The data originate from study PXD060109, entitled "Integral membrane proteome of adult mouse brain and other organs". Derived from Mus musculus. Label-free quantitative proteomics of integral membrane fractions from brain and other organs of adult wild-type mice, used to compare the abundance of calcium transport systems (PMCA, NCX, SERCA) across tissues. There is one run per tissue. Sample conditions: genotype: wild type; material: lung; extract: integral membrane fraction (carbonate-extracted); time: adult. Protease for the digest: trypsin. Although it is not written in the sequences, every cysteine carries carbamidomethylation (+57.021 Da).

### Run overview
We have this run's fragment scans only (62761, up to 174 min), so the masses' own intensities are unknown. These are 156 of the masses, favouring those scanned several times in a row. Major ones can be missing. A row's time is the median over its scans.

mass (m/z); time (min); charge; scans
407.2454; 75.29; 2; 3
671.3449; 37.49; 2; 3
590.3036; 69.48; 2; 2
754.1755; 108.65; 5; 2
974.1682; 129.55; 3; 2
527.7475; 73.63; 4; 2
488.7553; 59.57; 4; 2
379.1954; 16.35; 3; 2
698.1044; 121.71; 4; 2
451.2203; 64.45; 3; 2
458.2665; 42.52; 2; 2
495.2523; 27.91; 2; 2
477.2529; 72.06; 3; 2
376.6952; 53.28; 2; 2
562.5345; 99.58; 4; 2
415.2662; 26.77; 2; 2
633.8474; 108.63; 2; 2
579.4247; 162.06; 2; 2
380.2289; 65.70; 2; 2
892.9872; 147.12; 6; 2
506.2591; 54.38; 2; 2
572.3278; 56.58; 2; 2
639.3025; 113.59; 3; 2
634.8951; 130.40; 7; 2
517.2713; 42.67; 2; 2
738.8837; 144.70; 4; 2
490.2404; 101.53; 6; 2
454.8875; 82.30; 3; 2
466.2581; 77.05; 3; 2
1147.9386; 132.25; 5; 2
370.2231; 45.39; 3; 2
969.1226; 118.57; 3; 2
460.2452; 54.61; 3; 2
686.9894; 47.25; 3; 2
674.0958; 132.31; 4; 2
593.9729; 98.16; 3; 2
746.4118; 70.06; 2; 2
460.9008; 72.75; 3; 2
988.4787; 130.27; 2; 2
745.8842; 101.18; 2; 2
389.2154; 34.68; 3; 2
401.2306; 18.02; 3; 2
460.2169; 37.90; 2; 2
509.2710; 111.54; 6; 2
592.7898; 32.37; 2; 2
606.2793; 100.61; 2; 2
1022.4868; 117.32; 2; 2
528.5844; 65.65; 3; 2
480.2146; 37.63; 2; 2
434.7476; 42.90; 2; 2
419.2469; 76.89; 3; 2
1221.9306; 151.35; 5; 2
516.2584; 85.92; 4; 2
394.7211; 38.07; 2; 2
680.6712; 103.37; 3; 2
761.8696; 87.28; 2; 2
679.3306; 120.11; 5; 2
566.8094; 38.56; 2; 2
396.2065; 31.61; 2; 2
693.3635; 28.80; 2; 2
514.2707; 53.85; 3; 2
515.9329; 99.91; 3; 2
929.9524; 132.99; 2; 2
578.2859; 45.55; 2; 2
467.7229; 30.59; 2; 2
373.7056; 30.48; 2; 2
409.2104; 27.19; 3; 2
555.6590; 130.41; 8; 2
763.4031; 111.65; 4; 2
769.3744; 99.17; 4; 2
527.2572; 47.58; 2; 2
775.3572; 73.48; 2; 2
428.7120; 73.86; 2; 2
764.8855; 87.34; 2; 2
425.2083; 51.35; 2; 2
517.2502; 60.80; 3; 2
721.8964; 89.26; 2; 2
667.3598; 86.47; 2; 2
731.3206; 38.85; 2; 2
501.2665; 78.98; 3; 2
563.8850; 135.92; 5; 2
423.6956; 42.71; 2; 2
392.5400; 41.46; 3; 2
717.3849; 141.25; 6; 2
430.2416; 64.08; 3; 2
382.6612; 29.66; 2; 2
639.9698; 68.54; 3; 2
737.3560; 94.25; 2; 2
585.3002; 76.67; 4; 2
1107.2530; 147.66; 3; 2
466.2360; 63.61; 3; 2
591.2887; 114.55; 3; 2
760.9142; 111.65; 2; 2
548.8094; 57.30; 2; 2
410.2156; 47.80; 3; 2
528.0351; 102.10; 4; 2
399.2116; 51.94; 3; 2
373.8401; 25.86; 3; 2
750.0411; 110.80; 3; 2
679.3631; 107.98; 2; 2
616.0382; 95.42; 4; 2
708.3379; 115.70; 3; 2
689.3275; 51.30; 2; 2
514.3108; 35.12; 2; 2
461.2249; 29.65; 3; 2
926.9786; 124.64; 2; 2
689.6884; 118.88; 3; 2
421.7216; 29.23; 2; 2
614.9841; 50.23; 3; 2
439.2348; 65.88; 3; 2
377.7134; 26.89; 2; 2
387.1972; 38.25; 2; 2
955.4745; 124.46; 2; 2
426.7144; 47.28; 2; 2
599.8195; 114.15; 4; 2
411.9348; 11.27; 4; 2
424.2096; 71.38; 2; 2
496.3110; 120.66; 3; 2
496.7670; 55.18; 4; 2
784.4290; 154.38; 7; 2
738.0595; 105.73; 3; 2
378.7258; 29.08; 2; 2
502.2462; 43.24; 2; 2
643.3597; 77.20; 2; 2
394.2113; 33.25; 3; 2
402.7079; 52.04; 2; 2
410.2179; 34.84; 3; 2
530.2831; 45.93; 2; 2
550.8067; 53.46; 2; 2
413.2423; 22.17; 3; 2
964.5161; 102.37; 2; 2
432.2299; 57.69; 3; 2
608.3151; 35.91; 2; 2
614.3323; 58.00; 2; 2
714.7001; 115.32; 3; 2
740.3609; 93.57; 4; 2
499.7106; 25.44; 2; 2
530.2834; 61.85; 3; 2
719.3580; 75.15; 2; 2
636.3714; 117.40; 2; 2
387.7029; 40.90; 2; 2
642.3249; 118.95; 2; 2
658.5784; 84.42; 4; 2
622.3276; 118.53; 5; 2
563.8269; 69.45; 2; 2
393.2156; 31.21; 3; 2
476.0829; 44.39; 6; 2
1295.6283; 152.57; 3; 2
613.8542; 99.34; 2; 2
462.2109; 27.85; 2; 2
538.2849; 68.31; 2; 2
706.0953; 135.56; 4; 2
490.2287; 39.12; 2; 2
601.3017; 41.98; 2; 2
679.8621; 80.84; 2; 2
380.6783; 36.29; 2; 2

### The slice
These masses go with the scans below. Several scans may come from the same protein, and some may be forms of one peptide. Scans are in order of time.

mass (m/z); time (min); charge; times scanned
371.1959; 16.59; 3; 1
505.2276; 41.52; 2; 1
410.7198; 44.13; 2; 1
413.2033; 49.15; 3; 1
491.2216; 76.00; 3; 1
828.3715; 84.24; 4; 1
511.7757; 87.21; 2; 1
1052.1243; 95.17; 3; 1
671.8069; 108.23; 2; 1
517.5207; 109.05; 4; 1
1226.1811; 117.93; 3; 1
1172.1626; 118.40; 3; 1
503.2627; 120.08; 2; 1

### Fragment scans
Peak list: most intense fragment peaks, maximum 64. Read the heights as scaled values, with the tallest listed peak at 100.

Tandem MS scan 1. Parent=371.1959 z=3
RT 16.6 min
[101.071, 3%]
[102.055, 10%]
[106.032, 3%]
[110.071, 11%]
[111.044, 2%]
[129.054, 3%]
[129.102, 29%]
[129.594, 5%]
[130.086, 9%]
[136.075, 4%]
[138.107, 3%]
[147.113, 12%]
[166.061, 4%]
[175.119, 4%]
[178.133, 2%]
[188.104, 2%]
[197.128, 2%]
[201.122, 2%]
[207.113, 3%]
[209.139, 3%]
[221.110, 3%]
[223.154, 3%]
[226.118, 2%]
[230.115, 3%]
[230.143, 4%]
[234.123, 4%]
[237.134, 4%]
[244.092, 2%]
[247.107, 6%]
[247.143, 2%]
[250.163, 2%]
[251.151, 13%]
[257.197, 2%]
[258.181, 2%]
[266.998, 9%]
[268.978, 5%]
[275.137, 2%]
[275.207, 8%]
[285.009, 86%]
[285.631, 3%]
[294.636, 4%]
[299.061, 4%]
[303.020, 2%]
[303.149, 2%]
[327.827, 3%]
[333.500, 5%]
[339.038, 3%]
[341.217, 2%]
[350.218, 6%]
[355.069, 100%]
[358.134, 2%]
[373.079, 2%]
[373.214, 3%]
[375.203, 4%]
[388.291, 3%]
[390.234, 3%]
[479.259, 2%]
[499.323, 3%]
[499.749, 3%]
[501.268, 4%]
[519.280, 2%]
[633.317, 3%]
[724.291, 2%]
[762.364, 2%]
Proposed peptide: LHVENEDKK
Chance of being right: 99%
Labelled peaks:
y1-H2O 129.102
b2 251.151
y1 147.113
immonium H 110.071
immonium E 102.055
y1-NH3 130.086
y2 275.207
b3 350.218
y2-NH3^2 129.594
y8^3 333.500
y4-H2O 501.268
y3 390.234
a2 223.154
y2^2 138.107
y8^2 499.749
y5 633.317
y3-NH3 373.214
y6 762.364
b4 479.259
y2-NH3 258.181
y2-H2O 257.197
y4 519.280

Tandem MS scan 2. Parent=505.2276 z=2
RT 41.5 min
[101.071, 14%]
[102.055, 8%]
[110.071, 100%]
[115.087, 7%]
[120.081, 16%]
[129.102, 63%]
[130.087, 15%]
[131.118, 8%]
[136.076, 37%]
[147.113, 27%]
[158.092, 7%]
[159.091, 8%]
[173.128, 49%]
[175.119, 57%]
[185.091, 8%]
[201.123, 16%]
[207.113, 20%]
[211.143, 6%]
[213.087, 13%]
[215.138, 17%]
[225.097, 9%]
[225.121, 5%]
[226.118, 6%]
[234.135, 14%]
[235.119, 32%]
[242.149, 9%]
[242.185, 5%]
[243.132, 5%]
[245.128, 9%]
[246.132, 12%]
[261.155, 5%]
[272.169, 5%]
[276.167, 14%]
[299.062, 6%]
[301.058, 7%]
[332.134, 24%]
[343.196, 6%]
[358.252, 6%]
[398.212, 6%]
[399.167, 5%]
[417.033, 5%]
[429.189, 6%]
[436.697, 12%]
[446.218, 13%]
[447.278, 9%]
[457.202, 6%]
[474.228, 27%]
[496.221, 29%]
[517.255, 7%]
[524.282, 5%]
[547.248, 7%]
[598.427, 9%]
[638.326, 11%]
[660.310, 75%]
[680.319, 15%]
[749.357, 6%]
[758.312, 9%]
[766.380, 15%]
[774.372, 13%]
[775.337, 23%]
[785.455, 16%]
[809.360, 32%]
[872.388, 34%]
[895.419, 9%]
Proposed peptide: HPDWPSDR
Chance of being right: 99%
Labelled peaks:
immonium H 110.071
y5 660.310
y1 175.119
y7 872.388
b2 235.119
precursor-H2O^2 496.221
y4 474.228
b3-H2O 332.134
y6 775.337
internal PD 213.087
y7^2 436.697
y6-NH3 758.312
internal PS 185.091
immonium W 159.091
y1-NH3 158.092
y4-NH3 457.202
internal PDW 399.167

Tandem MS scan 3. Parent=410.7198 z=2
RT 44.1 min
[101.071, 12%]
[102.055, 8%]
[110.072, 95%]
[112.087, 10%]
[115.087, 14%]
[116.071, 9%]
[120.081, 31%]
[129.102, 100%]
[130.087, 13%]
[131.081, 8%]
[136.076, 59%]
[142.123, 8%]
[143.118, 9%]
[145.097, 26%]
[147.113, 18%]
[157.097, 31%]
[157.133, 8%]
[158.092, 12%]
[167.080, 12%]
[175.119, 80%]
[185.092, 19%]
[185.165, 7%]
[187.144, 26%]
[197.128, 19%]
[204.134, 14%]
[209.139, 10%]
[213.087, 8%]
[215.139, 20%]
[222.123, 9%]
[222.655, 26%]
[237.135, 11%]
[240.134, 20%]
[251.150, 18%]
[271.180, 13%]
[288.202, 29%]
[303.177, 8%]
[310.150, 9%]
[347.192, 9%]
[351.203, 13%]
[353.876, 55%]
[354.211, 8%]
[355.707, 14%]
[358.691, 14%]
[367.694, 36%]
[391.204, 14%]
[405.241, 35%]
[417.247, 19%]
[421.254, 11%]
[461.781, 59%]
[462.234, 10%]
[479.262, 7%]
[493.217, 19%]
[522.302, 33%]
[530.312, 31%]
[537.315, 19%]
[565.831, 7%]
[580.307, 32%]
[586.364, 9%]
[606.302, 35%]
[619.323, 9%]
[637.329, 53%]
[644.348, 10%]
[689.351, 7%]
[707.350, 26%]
Proposed peptide: ITLTCGR
Chance of being right: 75%
Labelled peaks:
y1 175.119
y5 606.302
a2 187.144
y6 707.350
b2 215.139
y4 493.217
b2-H2O 197.128
y1-NH3 158.092
immonium R-NH3 112.087

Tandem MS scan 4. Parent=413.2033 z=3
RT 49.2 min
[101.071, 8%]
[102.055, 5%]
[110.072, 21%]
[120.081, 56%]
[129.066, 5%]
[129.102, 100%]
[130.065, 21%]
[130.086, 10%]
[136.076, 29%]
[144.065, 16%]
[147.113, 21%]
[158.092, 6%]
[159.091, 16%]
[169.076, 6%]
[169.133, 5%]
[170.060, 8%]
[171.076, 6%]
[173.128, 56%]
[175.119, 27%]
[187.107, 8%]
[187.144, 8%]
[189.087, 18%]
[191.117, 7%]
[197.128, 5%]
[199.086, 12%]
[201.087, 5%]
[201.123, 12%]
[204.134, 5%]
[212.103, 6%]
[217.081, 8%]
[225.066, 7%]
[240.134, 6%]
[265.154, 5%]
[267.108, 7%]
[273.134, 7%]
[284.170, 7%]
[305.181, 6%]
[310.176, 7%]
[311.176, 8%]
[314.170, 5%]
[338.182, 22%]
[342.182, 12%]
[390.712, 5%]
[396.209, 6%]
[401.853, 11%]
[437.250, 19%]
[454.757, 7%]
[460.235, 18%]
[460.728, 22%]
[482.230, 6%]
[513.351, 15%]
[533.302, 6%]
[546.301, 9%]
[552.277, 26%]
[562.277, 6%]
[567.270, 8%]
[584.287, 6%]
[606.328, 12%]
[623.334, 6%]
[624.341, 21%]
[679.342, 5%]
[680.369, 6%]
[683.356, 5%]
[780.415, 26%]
Proposed peptide: NWQEKDVYR
Chance of being right: 99%
Labelled peaks:
immonium Y 136.076
y1 175.119
y4 552.277
y2 338.182
y7-NH3^2 460.728
y3 437.250
y7-H2O^2 460.235
immonium W 159.091
immonium Q 101.071
a2 273.134
y1-NH3 158.092
y8^2 562.277
y5 680.369
y6-H2O^2 396.209
immonium E 102.055

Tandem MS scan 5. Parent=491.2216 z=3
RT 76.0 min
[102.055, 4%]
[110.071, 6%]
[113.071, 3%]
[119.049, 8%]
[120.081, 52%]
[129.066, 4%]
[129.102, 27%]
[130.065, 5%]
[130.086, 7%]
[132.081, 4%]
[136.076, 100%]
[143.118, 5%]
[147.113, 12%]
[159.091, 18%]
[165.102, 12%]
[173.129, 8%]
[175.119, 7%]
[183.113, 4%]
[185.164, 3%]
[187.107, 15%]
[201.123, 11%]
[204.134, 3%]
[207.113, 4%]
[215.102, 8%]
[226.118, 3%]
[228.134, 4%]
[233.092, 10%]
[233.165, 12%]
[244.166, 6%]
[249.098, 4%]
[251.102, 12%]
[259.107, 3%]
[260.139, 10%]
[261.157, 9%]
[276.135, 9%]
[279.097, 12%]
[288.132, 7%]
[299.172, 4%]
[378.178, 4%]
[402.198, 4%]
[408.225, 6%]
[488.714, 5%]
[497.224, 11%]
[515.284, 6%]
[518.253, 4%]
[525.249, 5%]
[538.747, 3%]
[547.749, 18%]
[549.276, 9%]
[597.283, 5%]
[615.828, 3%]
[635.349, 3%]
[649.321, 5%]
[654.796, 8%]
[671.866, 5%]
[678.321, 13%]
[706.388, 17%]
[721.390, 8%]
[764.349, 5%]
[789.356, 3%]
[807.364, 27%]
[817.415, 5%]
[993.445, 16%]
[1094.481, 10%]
Proposed peptide: YDVTWEEMRDK
Chance of being right: 99%
Labelled peaks:
immonium Y 136.076
y6 807.364
y1-H2O 129.102
y8^2 547.749
immonium W 159.091
y7 993.445
internal DV-CO 187.107
y5 678.321
y1 147.113
b2 279.097
a2 251.102
internal VT 201.123
y7^2 497.224
internal TW-CO 260.139
y8 1094.481
y4 549.276
internal DV 215.102
internal VT-CO 173.129
y10^2 654.796
internal TW 288.132
y1-NH3 130.086
y9^2 597.283
y7-NH3^2 488.714
internal VT-H2O 183.113
immonium E 102.055
y6-H2O 789.356
y8-H2O^2 538.747
Looks chimeric with: KGTDIM[Oxidation]YTGTLDCWRK (4+, m/z 490.99): b4 402.198, b5 515.284, y4 649.321, y5 764.349

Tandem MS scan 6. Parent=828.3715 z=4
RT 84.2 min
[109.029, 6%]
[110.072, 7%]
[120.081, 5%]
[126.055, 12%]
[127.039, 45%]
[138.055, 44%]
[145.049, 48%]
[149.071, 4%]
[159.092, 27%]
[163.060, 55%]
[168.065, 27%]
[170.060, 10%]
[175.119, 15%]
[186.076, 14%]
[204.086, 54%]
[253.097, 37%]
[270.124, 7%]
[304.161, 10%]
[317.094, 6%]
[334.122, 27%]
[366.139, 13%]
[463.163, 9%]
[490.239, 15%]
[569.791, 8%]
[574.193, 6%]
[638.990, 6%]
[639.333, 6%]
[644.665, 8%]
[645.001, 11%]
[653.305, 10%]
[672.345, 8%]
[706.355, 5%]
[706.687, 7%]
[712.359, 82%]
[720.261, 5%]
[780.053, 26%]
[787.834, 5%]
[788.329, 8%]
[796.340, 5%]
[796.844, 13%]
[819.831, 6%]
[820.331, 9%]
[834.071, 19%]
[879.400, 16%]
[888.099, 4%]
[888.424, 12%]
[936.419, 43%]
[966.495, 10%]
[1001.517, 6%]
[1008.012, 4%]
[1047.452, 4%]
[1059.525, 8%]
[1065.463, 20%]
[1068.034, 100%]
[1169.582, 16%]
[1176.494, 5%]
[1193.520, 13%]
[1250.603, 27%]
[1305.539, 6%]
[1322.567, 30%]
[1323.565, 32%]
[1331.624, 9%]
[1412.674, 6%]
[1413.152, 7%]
Proposed peptide: RNPSANTFLHLN[Glycan:HexNAc2Hex6]ASSFR
Chance of being right: 90%
Labelled peaks:
Y1^2 1068.034
Y1^3 712.359
HexNAc oxonium 204.086
HexNAc fragment oxonium 138.055
Y3^2 1250.603
HexNAc-2H2O oxonium 168.065
Y2^3 780.053
Y3^3 834.071
Y2^2 1169.582
y1 175.119
HexNAc-H2O oxonium 186.076
HexHexNAc oxonium 366.139
b8 888.424
Y0^3 iso1 645.001
Y0^2 966.495
Y4^2 1331.624
b10^2 569.791
Y0^3 644.665
immonium H 110.072
Y5^2 1412.674
b9 1001.517
immonium F 120.081
Y4^3 888.099

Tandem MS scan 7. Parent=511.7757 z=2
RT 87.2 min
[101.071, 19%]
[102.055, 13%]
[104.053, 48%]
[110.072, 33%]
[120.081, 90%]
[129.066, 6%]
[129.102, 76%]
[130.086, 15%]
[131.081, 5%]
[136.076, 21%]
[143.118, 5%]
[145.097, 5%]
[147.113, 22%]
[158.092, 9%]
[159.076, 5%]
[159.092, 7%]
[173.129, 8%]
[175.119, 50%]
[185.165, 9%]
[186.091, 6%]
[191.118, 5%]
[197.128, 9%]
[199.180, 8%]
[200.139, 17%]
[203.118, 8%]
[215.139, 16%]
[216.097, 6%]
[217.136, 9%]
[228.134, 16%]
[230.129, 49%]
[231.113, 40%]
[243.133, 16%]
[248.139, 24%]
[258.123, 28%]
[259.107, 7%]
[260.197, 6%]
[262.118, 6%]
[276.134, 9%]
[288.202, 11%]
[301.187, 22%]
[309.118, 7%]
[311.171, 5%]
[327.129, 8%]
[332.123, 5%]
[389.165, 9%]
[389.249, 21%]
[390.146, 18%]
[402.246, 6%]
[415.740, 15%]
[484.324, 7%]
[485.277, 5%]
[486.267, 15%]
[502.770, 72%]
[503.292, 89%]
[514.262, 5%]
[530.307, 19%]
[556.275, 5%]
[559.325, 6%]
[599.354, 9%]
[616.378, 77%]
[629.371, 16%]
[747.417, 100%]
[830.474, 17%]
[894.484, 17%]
Proposed peptide: QFMLNTLR
Chance of being right: 99%
Labelled peaks:
y6 747.417
immonium F 120.081
y4 503.292
y5 616.378
precursor-H2O^2 502.770
y1 175.119
immonium M 104.053
b2-H2O 258.123
a2 248.139
y3 389.249
a1 101.071
b3-NH3 390.146
internal LN-CO 200.139
y7 894.484
internal LN 228.134
internal TL 215.139
y4-NH3 486.267
y2 288.202
internal TL-H2O 197.128
y5-NH3 599.354
b2 276.134
y1-NH3 158.092
b3-H2O 389.165
b2-NH3 259.107
internal NT 216.097
y4-H2O 485.277

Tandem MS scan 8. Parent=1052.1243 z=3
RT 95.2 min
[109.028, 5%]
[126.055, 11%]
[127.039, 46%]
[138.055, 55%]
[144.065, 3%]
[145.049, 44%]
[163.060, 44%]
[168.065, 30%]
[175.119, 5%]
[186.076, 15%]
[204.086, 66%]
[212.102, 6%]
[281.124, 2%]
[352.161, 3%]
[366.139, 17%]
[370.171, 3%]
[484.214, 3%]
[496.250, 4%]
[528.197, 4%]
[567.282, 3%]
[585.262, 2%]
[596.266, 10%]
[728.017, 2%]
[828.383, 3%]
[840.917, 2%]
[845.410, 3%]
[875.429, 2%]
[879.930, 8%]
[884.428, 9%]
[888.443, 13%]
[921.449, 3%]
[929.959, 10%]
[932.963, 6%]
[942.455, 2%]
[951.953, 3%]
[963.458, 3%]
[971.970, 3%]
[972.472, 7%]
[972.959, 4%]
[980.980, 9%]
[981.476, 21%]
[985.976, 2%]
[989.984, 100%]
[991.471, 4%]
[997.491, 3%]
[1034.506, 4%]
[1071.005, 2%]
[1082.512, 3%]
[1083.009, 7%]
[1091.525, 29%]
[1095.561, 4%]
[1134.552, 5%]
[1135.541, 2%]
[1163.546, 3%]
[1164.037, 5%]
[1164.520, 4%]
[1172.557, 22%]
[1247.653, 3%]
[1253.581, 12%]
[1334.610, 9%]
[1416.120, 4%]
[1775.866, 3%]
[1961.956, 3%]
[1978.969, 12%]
Proposed peptide: NPSANTFLHLN[Glycan:HexNAc2Hex6]ASSFR
Chance of being right: 90%
Labelled peaks:
Y1^2 989.984
HexNAc oxonium 204.086
HexNAc fragment oxonium 138.055
HexNAc-2H2O oxonium 168.065
Y2^2 1091.525
Y3^2 1172.557
HexHexNAc oxonium 366.139
HexNAc-H2O oxonium 186.076
Y0^2 888.443
Y1 1978.969
Y4^2 1253.581
Y5^2 1334.610
b2 212.102
y1 175.119
y4 496.250
b10 1095.561
HexNAc fragment oxonium 144.065
b4 370.171
y5 567.282
b4-H2O 352.161
b8 845.410
b8-NH3 828.383
Y0 1775.866
b5 484.214
b3-H2O 281.124
b6 585.262
Y2^3 728.017

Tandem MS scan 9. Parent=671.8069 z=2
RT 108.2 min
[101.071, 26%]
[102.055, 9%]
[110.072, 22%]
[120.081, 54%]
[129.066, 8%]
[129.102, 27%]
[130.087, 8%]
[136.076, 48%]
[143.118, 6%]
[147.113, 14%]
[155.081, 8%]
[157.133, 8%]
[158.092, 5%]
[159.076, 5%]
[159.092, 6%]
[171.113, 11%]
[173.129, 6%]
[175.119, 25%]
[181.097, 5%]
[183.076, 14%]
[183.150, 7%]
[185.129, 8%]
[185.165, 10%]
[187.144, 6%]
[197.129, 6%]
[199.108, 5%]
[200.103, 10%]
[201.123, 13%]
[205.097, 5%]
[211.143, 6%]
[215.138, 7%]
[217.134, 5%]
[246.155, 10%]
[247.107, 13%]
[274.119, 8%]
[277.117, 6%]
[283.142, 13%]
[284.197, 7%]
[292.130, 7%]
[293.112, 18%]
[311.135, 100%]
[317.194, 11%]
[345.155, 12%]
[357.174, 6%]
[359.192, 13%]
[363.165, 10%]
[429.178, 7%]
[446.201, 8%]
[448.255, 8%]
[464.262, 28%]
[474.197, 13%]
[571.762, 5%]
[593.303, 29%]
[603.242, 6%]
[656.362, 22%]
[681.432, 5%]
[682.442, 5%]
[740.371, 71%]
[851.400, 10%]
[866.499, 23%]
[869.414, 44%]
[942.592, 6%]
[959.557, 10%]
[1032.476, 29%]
Proposed peptide: [Gln->pyro-Glu]-QAQYEFEFAAR
Chance of being right: 99%
Labelled peaks:
b3 311.135
y6 740.371
immonium F 120.081
immonium Y 136.076
y7 869.414
y5 593.303
y8 1032.476
y4 464.262
immonium Q 101.071
y1 175.119
internal YE 293.112
b2 183.076
b4 474.197
a3 283.142
y3 317.194
internal AQY 363.165
internal AQ 200.103
y7-H2O 851.400
y2 246.155
immonium E 102.055
a4 446.201
a2 155.081
internal QY 292.130
b5 603.242
internal EF 277.117
y9-H2O^2 571.762
y1-NH3 158.092

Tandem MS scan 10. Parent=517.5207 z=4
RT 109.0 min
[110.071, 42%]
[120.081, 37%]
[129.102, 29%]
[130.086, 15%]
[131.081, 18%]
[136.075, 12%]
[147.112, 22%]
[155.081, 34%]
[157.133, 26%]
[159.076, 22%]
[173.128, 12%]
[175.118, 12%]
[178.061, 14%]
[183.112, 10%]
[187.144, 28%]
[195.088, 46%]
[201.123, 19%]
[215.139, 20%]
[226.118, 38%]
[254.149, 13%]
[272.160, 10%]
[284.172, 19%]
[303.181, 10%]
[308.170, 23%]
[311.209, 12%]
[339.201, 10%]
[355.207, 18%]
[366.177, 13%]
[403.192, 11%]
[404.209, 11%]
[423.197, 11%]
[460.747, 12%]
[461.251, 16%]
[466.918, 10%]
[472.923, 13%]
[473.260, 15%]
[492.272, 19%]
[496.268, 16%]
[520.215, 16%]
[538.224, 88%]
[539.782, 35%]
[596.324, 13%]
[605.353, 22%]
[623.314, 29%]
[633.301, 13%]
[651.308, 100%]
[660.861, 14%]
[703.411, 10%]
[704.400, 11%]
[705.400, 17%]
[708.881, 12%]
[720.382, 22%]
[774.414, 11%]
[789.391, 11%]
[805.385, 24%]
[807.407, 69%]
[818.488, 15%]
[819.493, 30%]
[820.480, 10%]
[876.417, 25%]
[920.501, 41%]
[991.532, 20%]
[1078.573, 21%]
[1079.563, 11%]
Proposed peptide: none found

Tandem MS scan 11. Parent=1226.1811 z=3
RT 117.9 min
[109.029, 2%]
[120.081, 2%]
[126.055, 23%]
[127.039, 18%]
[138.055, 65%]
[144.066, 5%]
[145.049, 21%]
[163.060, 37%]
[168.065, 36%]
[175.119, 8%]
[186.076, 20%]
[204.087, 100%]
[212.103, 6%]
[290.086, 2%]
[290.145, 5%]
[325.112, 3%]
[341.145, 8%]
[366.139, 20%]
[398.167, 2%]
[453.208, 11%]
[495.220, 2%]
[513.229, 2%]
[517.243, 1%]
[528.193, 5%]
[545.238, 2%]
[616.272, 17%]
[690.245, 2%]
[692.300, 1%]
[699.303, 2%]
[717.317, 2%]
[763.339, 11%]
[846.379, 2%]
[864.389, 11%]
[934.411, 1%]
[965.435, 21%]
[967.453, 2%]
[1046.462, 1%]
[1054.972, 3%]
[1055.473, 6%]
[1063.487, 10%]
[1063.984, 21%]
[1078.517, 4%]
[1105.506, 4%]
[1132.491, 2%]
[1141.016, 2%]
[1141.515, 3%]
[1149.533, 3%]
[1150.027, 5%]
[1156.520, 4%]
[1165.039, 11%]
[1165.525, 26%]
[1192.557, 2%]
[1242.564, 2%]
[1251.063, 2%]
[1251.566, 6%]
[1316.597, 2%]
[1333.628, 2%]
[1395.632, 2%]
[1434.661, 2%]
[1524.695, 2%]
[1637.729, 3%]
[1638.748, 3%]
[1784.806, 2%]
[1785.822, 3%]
Proposed peptide: ATPNEGFFNQN[Glycan:HexNAc2Hex6]ITTFYYDR
Chance of being right: 90%
Labelled peaks:
HexNAc oxonium 204.087
HexNAc fragment oxonium 138.055
HexNAc-2H2O oxonium 168.065
y7 965.435
y17^2 iso1 1063.984
HexNAc-H2O oxonium 186.076
HexHexNAc oxonium 366.139
y4 616.272
b8 864.389
y5 763.339
y3 453.208
y17^2 1063.487
y1 175.119
internal PNE 341.145
internal PN 212.103
y17-NH3^2 iso1 1055.473
y2 290.145
Hex2HexNAc oxonium 528.193
Y0^2 iso1 1150.027
HexNAc fragment oxonium 144.066
y8 1078.517
y17-NH3^2 1054.972
y14 1785.822
Y0^2 1149.533
b7-H2O 699.303
internal PNEG 398.167
b7 717.317
b5-H2O 495.220
immonium F 120.081
internal PNEGF 545.238
b13 1434.661
b5 513.229
Y1^2 1251.063
y9 1192.557
b12-NH3 1316.597
b8-H2O 846.379
internal PNEGFF 692.300

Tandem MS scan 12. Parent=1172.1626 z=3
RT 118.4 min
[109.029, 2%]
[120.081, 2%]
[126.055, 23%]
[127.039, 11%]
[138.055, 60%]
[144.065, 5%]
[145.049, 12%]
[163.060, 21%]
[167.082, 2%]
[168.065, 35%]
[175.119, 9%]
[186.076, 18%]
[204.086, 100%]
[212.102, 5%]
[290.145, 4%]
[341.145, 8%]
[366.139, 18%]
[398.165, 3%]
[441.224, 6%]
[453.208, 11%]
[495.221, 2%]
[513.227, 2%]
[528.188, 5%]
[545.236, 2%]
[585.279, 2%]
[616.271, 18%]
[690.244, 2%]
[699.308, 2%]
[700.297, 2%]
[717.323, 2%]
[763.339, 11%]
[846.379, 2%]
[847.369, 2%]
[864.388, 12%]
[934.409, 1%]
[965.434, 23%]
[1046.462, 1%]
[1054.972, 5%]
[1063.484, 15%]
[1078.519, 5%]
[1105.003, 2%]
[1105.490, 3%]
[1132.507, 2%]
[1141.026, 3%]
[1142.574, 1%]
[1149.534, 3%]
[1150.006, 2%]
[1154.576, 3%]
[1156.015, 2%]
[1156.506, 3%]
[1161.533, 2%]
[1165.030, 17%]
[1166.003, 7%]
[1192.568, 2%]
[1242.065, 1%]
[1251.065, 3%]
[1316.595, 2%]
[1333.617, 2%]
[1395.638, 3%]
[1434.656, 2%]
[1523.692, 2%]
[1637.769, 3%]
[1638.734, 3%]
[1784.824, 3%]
Proposed peptide: ATPNEGFFNQN[Glycan:HexNAc2Hex5]ITTFYYDR
Chance of being right: 90%
Labelled peaks:
HexNAc oxonium 204.086
HexNAc fragment oxonium 138.055
HexNAc-2H2O oxonium 168.065
y7 965.434
HexNAc-H2O oxonium 186.076
HexHexNAc oxonium 366.139
y4 616.271
y17^2 1063.484
b8 864.388
y5 763.339
y3 453.208
y1 175.119
internal PNE 341.145
HexNAc fragment oxonium 144.065
Hex2HexNAc oxonium 528.188
internal PN 212.102
y8 1078.519
y17-NH3^2 1054.972
y2 290.145
Y0^2 1149.534
Y1^2 1251.065
internal PNEG 398.165
y18-NH3^2 1105.490
b8-H2O 846.379
internal PNEGF 545.236
b12-NH3 1316.595
b7-NH3 700.297
b12 1333.617
b7 717.323
y18-H2O^2 1105.003
immonium F 120.081
b7-H2O 699.308
b8-NH3 847.369
b13 1434.656
b5-H2O 495.221
y9 1192.568
b5 513.227

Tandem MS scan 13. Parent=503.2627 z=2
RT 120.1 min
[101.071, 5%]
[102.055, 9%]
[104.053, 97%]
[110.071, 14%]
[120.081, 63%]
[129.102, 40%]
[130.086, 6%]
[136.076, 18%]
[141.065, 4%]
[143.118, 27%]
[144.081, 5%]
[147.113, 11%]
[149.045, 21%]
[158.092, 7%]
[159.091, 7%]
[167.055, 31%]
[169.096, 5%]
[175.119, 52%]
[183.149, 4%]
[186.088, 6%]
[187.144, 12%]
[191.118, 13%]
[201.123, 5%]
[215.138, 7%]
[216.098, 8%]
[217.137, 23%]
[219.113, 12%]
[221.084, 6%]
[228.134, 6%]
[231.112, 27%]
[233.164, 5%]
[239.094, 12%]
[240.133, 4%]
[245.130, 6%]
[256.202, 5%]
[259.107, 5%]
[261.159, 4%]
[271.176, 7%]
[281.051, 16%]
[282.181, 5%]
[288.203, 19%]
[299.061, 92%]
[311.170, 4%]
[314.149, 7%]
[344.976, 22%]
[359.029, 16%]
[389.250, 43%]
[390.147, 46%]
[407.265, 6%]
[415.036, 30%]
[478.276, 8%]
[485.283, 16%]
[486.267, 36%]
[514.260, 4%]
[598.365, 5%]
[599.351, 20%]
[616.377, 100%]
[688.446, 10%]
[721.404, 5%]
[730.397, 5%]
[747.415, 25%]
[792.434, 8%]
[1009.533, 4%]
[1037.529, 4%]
Relative to scan 7, this peptide measures about 17.03 Da lighter. Shared peaks include scan 7's y1, y2, y3, y5 and y6. Moved by the same mass: scan 7's b2 to 259.107.
Proposed peptide: [Gln->pyro-Glu]-QFMLNTLR
Chance of being right: 99%
Labelled peaks:
y5 616.377
immonium M 104.053
immonium F 120.081
y1 175.119
b3 390.147
y3 389.250
y4-NH3 486.267
a2 231.112
y6 747.415
internal ML-CO 217.137
y5-NH3 599.351
y2 288.203
y4-H2O 485.283
internal TL-CO 187.144
internal NT 216.098
y1-NH3 158.092
internal TL 215.138
y2-NH3 271.176
internal ML 245.130
internal LN 228.134
y5-H2O 598.365
b2 259.107
y6-NH3 730.397
immonium Q 101.071

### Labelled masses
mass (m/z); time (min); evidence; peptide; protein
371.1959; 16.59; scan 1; LHVENEDKK; Arcn1
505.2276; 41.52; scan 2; HPDWPSDR; Hyal2
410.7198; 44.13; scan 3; ITLTCGR (uncertain); Arcn1, if the peptide is right
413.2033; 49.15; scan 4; NWQEKDVYR; Hyal2
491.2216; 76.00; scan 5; YDVTWEEMRDK; Emc2
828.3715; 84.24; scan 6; RNPSANTFLHLN[Glycan:HexNAc2Hex6]ASSFR; Hyal2
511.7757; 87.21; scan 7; QFMLNTLR; Hyal2
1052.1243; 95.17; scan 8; NPSANTFLHLN[Glycan:HexNAc2Hex6]ASSFR; Hyal2
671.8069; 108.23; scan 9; [Gln->pyro-Glu]-QAQYEFEFAAR; Hyal2
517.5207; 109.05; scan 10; unknown; -
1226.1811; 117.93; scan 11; ATPNEGFFNQN[Glycan:HexNAc2Hex6]ITTFYYDR; Hyal2
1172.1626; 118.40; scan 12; ATPNEGFFNQN[Glycan:HexNAc2Hex5]ITTFYYDR; Hyal2
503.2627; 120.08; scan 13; [Gln->pyro-Glu]-QFMLNTLR; Hyal2

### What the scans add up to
- Scans 2, 4, 6, 7, 8, 9, 11, 12 and 13: 7 peptides of Hyaluronidase-2 (Hyal2, O35632). These scans cover residues 64-82, 144-152, 163-170, 174-192 and 379-395 of its 473 residues.